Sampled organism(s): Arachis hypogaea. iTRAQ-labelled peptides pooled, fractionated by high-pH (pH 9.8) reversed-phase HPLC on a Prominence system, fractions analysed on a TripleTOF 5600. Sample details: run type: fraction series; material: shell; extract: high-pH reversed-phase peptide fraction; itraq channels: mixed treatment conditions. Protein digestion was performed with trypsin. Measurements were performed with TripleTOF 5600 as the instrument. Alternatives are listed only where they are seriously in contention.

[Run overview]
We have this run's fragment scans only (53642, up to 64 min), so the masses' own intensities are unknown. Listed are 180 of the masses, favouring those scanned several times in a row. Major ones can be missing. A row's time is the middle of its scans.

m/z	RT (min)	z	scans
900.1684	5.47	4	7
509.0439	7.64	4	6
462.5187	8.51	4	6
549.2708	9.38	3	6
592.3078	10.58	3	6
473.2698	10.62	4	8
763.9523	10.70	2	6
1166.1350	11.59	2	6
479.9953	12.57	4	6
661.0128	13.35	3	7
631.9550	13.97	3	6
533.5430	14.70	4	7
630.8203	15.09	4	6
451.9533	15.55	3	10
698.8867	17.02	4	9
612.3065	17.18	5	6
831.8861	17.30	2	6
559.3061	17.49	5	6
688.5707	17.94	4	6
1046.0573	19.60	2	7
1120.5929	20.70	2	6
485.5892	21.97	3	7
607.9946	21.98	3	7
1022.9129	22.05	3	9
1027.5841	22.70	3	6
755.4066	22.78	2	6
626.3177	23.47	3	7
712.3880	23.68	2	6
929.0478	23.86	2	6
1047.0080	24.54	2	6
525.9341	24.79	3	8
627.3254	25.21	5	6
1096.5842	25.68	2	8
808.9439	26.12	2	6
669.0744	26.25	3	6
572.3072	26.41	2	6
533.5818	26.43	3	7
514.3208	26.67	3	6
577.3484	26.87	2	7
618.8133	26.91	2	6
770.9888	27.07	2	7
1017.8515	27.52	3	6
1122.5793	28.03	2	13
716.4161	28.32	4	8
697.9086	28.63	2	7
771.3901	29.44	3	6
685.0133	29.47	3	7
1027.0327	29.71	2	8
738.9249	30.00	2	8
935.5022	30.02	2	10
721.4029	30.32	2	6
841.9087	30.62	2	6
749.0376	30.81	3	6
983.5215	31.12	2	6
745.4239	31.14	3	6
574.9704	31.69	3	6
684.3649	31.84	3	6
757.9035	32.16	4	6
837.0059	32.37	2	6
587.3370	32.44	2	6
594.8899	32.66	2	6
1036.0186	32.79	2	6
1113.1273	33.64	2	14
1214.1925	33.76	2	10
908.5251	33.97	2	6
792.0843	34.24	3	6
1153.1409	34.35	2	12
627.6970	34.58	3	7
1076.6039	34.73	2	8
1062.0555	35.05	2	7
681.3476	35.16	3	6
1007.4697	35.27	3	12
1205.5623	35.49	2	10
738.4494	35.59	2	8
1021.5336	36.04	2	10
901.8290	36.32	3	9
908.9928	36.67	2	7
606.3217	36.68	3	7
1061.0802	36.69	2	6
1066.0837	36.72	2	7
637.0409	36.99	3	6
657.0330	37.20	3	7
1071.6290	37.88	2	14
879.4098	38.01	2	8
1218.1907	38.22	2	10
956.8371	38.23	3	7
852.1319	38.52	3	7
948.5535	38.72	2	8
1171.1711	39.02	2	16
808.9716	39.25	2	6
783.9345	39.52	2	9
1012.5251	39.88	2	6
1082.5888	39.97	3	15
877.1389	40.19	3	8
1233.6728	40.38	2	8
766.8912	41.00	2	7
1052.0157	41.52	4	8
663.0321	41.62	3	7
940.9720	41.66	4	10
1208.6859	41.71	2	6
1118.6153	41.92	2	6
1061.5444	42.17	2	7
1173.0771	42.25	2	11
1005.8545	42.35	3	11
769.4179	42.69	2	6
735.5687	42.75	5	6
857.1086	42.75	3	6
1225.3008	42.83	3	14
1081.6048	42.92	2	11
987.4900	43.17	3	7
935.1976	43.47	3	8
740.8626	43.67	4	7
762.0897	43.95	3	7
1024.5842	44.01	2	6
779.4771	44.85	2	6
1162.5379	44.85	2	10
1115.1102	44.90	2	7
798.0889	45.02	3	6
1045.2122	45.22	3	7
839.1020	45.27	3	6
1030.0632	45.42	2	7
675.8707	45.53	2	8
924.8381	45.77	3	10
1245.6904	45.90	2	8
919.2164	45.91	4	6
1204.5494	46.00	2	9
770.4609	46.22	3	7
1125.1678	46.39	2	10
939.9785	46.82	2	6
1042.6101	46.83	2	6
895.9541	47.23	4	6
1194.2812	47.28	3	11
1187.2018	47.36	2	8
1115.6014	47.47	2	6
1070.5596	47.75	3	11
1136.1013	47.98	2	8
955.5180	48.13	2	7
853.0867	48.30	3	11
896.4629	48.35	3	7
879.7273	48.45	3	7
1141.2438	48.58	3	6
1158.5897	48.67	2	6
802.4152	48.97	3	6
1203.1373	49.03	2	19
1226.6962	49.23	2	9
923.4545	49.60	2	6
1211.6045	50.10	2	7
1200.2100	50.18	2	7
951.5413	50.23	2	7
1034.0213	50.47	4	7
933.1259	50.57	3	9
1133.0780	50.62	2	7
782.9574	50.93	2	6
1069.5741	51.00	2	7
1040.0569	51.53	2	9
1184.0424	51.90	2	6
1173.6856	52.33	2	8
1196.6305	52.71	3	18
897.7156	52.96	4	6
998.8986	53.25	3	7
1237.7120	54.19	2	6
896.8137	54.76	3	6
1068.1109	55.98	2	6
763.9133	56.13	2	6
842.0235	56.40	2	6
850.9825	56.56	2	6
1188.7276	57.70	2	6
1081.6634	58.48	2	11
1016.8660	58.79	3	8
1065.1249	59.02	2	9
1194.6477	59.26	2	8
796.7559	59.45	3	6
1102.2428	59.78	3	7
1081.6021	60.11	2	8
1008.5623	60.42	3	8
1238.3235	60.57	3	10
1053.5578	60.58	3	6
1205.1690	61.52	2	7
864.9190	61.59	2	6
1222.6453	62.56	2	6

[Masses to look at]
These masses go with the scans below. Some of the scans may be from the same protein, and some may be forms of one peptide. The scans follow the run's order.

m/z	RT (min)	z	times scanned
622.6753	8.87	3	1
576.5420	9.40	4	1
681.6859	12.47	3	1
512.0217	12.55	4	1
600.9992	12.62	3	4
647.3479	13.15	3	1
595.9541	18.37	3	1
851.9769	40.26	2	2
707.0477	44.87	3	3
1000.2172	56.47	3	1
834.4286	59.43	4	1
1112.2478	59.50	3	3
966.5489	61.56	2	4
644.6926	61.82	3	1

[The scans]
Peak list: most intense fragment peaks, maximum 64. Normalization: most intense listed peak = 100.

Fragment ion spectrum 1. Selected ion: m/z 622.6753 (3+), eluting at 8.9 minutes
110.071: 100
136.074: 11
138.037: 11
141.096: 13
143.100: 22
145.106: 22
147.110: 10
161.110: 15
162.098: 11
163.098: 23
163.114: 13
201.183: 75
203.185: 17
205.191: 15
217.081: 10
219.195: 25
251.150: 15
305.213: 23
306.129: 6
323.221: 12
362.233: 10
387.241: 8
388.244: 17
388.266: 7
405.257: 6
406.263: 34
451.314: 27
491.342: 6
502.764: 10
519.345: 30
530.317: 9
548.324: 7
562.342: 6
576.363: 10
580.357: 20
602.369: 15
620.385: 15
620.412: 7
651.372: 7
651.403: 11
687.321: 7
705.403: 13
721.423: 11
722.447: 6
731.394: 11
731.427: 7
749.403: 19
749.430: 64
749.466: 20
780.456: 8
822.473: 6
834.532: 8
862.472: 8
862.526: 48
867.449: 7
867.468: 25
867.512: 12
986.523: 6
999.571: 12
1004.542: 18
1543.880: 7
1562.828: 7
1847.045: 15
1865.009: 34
What each peak is:
110.071	immonium H
217.081	int SE
251.150	int IH
305.213	whole tag
406.263	b_1
451.314	y_1
491.342	a_2
502.764	y_6++
519.345	b_2
562.342	y_2-H2O
580.357	y_2
602.369	b_3-H2O
620.385	b_3
651.403	y_3
731.427	b_4-H2O
749.430	b_4
862.526	b_5
867.468	y_5
986.523	y_6-H2O
999.571	b_6
1004.542	y_6
Peptide: (+304.21)-TITEIHSEAEK(+304.21)
Estimated confidence: almost certain
Other candidates: none

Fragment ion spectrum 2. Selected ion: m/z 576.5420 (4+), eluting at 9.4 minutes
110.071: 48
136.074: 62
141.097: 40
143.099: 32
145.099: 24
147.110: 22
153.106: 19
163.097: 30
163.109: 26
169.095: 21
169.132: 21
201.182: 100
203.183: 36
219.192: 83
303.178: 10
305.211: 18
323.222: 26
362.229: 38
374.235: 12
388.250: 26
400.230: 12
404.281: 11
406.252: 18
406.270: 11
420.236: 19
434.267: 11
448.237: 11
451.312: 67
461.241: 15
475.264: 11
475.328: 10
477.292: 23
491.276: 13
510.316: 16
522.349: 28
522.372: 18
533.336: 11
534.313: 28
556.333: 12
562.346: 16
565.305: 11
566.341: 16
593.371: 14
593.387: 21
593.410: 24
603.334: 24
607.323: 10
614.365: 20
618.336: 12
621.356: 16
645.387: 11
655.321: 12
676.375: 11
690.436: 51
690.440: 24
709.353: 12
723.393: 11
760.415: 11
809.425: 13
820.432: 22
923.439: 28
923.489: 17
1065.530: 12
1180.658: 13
What each peak is:
136.074	immonium Y
305.211	whole tag
406.252	b_1
451.312	y_1
477.292	b_2
522.349	y_2
534.313	b_3
593.387	y_3
603.334	b_4-H2O
621.356	b_4
690.440	y_4
809.425	b_6
Peptide: (+304.21)-TAGSTSNYESDPVPAAK(+304.21)
Estimated confidence: almost certain
Other candidates: none

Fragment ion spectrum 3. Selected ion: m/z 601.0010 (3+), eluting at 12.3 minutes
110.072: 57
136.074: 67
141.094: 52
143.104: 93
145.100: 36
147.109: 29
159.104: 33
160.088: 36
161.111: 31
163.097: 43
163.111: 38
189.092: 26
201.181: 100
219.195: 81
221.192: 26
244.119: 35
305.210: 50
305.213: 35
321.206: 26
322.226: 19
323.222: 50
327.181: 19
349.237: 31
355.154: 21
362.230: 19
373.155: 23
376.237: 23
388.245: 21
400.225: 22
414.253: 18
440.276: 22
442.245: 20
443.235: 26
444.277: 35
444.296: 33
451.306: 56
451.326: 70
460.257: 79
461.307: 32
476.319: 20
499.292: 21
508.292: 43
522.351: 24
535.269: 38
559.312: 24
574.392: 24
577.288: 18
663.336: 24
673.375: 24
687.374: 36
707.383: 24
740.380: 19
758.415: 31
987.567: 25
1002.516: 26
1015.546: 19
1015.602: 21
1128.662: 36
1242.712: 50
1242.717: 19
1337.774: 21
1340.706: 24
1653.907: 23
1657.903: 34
What each peak is:
305.210	whole tag
442.245	y_4-H2O
460.257	y_4
461.307	b_1
499.292	b_6-H2O++
508.292	b_6++
559.312	y_5
673.375	y_6
1002.516	y_9
1015.602	b_6
1128.662	b_7
1242.712	b_8
1340.706	y_12
Peptide: (+304.21)-RPQLSEINVPTSR
Estimated confidence: almost certain
Other candidates: none

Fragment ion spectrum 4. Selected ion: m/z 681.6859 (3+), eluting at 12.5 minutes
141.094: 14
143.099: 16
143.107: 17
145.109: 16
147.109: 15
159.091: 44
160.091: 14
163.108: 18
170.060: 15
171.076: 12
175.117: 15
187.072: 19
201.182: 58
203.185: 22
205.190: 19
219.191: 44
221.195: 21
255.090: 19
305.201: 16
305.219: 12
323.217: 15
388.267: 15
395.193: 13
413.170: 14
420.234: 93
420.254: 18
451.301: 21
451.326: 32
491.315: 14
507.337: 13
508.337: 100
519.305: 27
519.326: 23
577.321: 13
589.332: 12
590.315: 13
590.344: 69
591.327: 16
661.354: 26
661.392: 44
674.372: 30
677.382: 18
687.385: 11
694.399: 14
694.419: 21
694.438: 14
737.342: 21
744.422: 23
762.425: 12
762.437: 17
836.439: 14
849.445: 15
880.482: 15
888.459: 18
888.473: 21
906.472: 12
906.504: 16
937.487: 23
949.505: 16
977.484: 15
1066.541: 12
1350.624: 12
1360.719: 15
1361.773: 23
What each peak is:
159.091	immonium W
187.072	int EG
420.234	b_1
451.326	y_1
491.315	a_2
508.337	y_2
519.305	b_2
590.344	b_3
661.392	b_4
677.382	y_3-NH3
694.419	y_3
744.422	b_5-H2O
762.425	b_5
849.445	b_6
880.482	y_5
888.473	b_7-H2O
906.472	b_7
937.487	y_6
1066.541	y_7
Peptide: (+304.21)-DVAATSGAEGGEWGK(+304.21)
Estimated confidence: almost certain
Other candidates: none

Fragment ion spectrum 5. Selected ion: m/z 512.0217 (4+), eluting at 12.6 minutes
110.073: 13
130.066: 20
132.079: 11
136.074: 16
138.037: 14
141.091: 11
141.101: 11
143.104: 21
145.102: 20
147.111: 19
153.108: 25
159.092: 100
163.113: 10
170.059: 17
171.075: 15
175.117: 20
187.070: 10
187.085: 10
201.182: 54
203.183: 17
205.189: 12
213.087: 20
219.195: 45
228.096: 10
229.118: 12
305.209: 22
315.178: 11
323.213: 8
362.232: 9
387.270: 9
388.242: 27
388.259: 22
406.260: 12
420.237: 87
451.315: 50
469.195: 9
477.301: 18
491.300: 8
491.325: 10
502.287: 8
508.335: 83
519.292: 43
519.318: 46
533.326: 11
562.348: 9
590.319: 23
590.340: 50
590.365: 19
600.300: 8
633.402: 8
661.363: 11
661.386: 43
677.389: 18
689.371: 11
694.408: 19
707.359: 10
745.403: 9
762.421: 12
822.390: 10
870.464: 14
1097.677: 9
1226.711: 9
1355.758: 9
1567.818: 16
What each peak is:
159.092	immonium W
305.209	whole tag
420.237	b_1
451.315	y_1
491.300	a_2
508.335	y_2
562.348	a_3
590.340	b_3
661.386	b_4
677.389	y_3-NH3
694.408	y_3
762.421	b_5
Peptide: (+304.21)-DVAATSGAEGGEWGK(+304.21) at M+2
Estimated confidence: almost certain
Other candidates: none

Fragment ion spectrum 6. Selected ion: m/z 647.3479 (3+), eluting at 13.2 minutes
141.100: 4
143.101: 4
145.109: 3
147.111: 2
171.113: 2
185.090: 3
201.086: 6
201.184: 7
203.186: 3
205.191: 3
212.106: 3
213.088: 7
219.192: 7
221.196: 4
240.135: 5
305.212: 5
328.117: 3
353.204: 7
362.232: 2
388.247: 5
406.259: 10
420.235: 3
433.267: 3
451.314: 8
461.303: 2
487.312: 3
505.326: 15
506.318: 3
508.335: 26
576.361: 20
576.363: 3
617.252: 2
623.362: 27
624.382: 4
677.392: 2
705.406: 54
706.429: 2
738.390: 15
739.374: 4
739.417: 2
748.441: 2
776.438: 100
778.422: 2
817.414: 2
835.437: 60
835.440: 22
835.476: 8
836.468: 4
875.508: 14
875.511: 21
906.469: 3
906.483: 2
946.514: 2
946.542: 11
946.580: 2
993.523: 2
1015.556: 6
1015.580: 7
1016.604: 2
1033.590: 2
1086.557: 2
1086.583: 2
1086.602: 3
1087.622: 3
What each peak is:
305.212	whole tag
420.235	b_1
487.312	y_3
624.382	y_4
705.406	b_4
906.483	b_6
993.523	b_7
Peptide: (+304.21)-DVVSNSSGHEHRRR
Estimated confidence: highly likely
Other candidates: none

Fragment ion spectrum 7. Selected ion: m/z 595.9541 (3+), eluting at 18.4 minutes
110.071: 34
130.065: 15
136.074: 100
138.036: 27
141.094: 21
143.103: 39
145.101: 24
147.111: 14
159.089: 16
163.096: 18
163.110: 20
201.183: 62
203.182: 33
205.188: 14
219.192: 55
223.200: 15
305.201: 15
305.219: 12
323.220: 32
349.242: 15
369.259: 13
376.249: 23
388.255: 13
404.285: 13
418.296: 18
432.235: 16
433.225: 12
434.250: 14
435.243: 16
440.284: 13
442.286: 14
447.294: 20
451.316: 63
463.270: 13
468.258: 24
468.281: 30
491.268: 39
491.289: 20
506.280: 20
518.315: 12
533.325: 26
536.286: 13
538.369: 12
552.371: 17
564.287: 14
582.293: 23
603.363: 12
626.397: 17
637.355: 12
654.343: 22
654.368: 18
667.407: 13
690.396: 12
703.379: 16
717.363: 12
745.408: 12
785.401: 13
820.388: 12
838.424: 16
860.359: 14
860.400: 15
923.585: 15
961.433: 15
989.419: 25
What each peak is:
136.074	immonium Y
435.243	y_3
491.268	b_2
506.280	y_4
626.397	y_6-CH4SO
690.396	y_6
838.424	b_5
Peptide: (+304.21)-GEPYSEEAIALM(+15.99)R
Estimated confidence: highly likely
Other candidates: none

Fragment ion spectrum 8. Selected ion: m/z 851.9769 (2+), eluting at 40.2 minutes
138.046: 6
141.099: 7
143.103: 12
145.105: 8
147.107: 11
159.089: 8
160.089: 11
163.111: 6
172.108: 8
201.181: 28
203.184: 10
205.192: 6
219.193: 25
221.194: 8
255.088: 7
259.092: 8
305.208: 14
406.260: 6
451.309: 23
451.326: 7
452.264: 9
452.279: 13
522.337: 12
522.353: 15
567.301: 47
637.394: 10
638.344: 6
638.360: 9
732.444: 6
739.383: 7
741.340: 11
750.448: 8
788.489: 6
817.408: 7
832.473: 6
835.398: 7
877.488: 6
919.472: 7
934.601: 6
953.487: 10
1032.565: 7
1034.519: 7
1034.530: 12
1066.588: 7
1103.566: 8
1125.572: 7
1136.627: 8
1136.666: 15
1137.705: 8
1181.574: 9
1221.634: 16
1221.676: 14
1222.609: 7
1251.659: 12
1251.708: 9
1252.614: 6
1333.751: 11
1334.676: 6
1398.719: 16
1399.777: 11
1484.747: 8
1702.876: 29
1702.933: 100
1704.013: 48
What each peak is:
451.326	y_1
452.279	b_1
522.353	y_2
567.301	b_2
637.394	y_3
638.344	b_3
732.444	y_4-H2O
934.601	y_6
1066.588	b_7
1136.666	y_8
1251.708	y_9
Peptide: (+304.21)-FN(+0.98)AMALLDAK(+304.21)
Estimated confidence: almost certain
Other candidates: none

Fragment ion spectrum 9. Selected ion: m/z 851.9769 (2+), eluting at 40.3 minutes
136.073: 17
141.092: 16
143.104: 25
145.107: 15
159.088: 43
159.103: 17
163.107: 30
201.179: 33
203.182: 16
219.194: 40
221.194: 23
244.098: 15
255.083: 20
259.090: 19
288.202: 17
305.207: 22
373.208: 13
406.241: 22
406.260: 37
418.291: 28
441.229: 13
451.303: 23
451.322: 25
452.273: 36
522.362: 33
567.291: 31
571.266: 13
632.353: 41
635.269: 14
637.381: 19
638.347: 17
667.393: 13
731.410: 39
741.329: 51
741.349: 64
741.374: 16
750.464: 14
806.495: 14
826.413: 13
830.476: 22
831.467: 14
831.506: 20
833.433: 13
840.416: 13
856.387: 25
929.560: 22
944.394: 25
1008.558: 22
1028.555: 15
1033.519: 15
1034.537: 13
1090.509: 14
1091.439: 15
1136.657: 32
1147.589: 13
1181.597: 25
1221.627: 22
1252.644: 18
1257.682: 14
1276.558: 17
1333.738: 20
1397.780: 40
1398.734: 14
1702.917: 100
Same precursor as scan 8 and at about the same time. Recurring here: that scan's b_1, b_3, y_1, y_2, y_3 and y_8.
What each peak is:
451.322	y_1
452.273	b_1
522.362	y_2
637.381	y_3
638.347	b_3
750.464	y_4
840.416	b_5
1136.657	y_8
1181.597	b_8
1252.644	b_9
Peptide: (+304.21)-FN(+0.98)AMALLDAK(+304.21)
Estimated confidence: almost certain
Other candidates: none

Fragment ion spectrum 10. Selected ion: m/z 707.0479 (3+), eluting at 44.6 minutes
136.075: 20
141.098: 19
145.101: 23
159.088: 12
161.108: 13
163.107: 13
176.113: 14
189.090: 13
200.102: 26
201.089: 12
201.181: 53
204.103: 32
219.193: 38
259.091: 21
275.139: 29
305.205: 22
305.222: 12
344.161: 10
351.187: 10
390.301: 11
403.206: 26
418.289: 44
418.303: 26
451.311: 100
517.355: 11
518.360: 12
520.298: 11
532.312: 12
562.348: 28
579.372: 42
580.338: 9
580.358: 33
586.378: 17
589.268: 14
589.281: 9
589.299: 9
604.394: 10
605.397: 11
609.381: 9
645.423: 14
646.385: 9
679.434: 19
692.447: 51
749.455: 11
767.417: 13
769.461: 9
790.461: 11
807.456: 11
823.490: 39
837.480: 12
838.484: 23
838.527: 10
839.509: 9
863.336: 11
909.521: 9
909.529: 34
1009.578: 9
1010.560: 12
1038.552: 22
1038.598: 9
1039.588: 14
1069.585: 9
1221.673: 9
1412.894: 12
What each peak is:
390.301	a_1
418.303	b_1
451.311	y_1
562.348	y_2-NH3
579.372	y_2
749.455	b_4
1069.585	y_6
Peptide: (+304.21)-IPSFDSVDDFLQK(+304.21)
Estimated confidence: highly likely
Other candidates: none

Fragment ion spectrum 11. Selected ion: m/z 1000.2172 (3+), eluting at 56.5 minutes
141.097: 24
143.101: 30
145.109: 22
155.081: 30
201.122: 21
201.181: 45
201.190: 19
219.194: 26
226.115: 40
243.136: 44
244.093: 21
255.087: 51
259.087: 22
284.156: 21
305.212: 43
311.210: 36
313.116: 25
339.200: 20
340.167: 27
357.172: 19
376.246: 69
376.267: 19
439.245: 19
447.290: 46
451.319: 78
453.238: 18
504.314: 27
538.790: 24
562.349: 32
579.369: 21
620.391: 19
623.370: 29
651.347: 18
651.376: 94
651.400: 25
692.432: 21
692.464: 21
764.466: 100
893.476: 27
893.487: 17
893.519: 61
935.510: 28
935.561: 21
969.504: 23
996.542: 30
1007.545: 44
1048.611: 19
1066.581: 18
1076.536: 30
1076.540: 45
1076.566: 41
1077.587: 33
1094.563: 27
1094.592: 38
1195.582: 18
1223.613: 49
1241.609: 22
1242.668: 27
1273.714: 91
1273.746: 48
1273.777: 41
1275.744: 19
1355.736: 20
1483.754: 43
What each peak is:
155.081	int PG
243.136	int IE
244.093	int EN
305.212	whole tag
376.246	b_1
447.290	b_2
451.319	y_1
504.314	b_3
562.349	y_2-NH3
579.369	y_2
651.376	b_4
692.464	y_3
764.466	b_5
893.519	b_6
935.561	y_5
996.542	y_15++
1007.545	b_7
1048.611	y_6
1066.581	a_8
1076.566	b_8-H2O
1094.592	b_8
1223.613	b_9-H2O
1273.746	y_9
1483.754	b_11
Peptide: (+304.21)-AAGFIENSFLELEPGAINELQK(+304.21)
Estimated confidence: about even
Other candidates: (+304.21)-AAGFIENSFLELEPGALNELQK(+304.21) (about even)

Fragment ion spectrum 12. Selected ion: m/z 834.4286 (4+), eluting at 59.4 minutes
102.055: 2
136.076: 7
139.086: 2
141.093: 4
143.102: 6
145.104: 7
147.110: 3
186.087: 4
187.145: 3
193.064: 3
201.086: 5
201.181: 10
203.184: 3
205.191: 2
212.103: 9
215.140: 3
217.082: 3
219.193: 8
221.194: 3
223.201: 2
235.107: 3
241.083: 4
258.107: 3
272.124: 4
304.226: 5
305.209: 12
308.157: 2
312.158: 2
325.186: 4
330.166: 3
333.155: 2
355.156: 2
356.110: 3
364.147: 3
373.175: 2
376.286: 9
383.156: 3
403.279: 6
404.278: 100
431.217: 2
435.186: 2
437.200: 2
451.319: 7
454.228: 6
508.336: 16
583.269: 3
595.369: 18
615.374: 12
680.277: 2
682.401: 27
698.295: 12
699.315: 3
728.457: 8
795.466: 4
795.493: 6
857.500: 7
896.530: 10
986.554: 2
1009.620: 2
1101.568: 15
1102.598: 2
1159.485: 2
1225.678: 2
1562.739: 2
What each peak is:
102.055	immonium E
136.076	immonium Y
186.087	int GQ
187.145	int LT-CO
201.086	int EA
212.103	int PN
215.140	int LT
217.082	int SE
258.107	int QE
272.124	int EAA
305.209	whole tag
325.186	int PNL
330.166	int LSE
333.155	int FGQ
364.147	int AEY
376.286	a_1
404.278	b_1
435.186	int AAEY
451.319	y_1
454.228	int PNLE
508.336	y_2
583.269	int PNLEE
595.369	y_3
615.374	b_3
682.401	y_4
698.295	int PNLEED
728.457	b_4
795.493	y_5
857.500	b_5
896.530	y_6
986.554	b_6
1009.620	y_7
1101.568	b_7
1225.678	y_9
1562.739	b_11
Peptide: (+304.21)-VPNLEEDFGQEAAEYLSELTLSSGK(+304.21)
Estimated confidence: almost certain
Other candidates: none

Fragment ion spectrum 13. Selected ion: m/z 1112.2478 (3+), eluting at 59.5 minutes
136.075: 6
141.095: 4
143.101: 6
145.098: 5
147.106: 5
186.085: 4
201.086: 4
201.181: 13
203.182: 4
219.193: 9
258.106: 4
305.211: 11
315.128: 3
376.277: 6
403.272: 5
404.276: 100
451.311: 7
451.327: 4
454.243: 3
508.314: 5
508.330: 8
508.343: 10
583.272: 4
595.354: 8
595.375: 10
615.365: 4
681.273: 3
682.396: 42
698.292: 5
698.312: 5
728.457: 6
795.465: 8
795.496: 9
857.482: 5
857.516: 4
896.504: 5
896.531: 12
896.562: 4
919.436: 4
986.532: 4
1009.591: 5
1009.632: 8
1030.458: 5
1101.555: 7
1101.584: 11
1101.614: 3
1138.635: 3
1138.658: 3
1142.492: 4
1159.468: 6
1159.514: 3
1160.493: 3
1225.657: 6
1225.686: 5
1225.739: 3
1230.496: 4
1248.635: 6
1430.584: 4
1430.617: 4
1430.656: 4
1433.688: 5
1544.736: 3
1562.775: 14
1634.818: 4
Same neutral mass as scan 12, at another charge and at about the same time. Recurring here: that scan's y_1, y_2, y_3, y_4, y_5, y_6, y_7 and y_9.
What each peak is:
136.075	immonium Y
186.085	int GQ
201.086	int EA
258.106	int QE
305.211	whole tag
315.128	int GQE
404.276	b_1
451.311	y_1
508.343	y_2
583.272	int PNLEE
595.375	y_3
615.365	b_3
682.396	y_4
698.292	int PNLEED
728.457	b_4
795.496	y_5
857.516	b_5
896.531	y_6
986.532	b_6
1009.632	y_7
1101.584	b_7
1138.658	y_8
1225.686	y_9
1248.635	b_8
1544.736	b_11-H2O
1562.775	b_11
Peptide: (+304.21)-VPNLEEDFGQEAAEYLSELTLSSGK(+304.21)
Estimated confidence: almost certain
Other candidates: none

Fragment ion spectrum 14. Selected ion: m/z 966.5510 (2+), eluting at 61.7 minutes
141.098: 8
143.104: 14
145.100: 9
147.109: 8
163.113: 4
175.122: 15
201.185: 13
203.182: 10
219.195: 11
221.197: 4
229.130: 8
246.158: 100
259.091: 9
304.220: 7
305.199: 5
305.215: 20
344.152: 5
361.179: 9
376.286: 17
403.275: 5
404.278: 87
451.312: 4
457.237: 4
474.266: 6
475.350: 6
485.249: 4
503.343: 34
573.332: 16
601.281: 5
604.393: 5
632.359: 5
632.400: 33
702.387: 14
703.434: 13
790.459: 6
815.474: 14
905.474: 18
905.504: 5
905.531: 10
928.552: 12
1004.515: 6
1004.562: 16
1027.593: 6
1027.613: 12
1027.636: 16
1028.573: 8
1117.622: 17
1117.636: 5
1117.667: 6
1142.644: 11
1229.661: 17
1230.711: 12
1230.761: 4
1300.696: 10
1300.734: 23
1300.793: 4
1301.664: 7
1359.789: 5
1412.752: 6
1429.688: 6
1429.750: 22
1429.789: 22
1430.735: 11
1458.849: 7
What each peak is:
175.122	y_1
229.130	y_2-NH3
246.158	y_2
344.152	y_3-NH3
361.179	y_3
376.286	a_1
404.278	b_1
457.237	y_4-NH3
474.266	y_4
475.350	a_2
503.343	b_2
573.332	y_5
604.393	a_3
632.400	b_3
702.387	y_6
703.434	b_4
790.459	b_5
815.474	y_7
905.474	b_6
928.552	y_8
1004.562	b_7
1027.613	y_9
1117.636	b_8
1142.644	y_10
1229.661	y_11
1230.711	b_9
1300.696	y_12
1359.789	b_10
1412.752	y_13-NH3
1429.750	y_13
1458.849	b_11
Peptide: (+304.21)-VVEASDVILEVLDAR
Estimated confidence: almost certain
Other candidates: none

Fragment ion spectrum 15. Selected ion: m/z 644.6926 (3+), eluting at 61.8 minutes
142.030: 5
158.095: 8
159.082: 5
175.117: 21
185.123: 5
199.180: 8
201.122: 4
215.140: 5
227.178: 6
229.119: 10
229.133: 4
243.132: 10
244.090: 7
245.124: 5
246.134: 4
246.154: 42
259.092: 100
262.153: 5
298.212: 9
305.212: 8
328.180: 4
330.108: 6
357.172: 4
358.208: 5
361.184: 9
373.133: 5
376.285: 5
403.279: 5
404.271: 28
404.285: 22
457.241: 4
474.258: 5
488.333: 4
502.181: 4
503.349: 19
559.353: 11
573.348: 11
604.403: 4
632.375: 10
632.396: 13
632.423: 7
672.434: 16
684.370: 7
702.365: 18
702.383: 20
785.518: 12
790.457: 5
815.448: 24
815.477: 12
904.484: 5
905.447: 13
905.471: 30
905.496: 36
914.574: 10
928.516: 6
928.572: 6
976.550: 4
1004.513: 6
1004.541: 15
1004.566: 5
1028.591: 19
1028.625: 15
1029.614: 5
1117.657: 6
Same neutral mass as scan 14, at another charge and at about the same time. Recurring here: that scan's b_3, b_5, b_7, b_8, y_1, y_2, y_3 and y_6.
What each peak is:
158.095	y_1-NH3
175.117	y_1
229.133	y_2-NH3
246.154	y_2
305.212	whole tag
361.184	y_3
376.285	a_1
404.285	b_1
457.241	y_4-NH3
503.349	b_2
604.403	a_3
632.396	b_3
684.370	y_6-H2O
702.383	y_6
790.457	b_5
815.448	y_7
905.496	b_6
1004.566	b_7
1117.657	b_8
Peptide: (+304.21)-VVEASDVILEVLDAR
Estimated confidence: almost certain
Other candidates: none

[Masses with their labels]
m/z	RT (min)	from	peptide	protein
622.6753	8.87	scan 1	(+304.21)-TITEIHSEAEK(+304.21)	MI domain-containing protein (A0A445EN38)
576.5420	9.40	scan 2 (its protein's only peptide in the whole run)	(+304.21)-TAGSTSNYESDPVPAAK(+304.21)	Btz domain-containing protein (A0A445CIL1) (rests on one peptide)
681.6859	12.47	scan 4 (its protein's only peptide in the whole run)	(+304.21)-DVAATSGAEGGEWGK(+304.21)	Thioredoxin domain-containing protein (A0A445CN95) (rests on one peptide)
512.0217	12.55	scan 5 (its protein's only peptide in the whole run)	(+304.21)-DVAATSGAEGGEWGK(+304.21) at M+2	Thioredoxin domain-containing protein (A0A445CN95) (rests on one peptide)
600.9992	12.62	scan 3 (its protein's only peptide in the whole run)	(+304.21)-RPQLSEINVPTSR	Vacuolar protein 14 C-terminal Fig4-binding domain-containing protein (A0A444ZUB6) (rests on one peptide)
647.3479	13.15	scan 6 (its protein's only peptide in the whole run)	(+304.21)-DVVSNSSGHEHRRR	ubiquitinyl hydrolase 1 (A0A444WVZ8) (rests on one peptide)
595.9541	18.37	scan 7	(+304.21)-GEPYSEEAIALM(+15.99)R	Ribonuclease (A0A445C1J4)
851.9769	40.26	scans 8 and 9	(+304.21)-FN(+0.98)AMALLDAK(+304.21)	Ribonuclease (A0A445C1J4)
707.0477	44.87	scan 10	(+304.21)-IPSFDSVDDFLQK(+304.21)	CP-type G domain-containing protein (A0A444XU96)
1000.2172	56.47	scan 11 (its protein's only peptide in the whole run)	(+304.21)-AAGFIENSFLELEPGAINELQK(+304.21) (I or L uncertain)	Glycosyltransferase (A0A445EHW0) (rests on one peptide)
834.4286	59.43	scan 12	(+304.21)-VPNLEEDFGQEAAEYLSELTLSSGK(+304.21)	Ribonuclease (A0A445C1J4)
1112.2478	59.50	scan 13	(+304.21)-VPNLEEDFGQEAAEYLSELTLSSGK(+304.21)	Ribonuclease (A0A445C1J4)
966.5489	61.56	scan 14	(+304.21)-VVEASDVILEVLDAR	CP-type G domain-containing protein (A0A444XU96)
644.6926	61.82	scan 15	(+304.21)-VVEASDVILEVLDAR	CP-type G domain-containing protein (A0A444XU96)

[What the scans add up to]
- Scans 7, 8, 9, 12 and 13: 3 peptides of Ribonuclease (Ahy_A08g041069, A0A445C1J4). These scans cover residues 174-183, 628-640 and 862-886 of its 992 residues.
- Scans 10, 14 and 15: 2 peptides of CP-type G domain-containing protein (Ahy_B09g099618, A0A444XU96). These scans cover residues 137-151 and 382-394 of its 613 residues.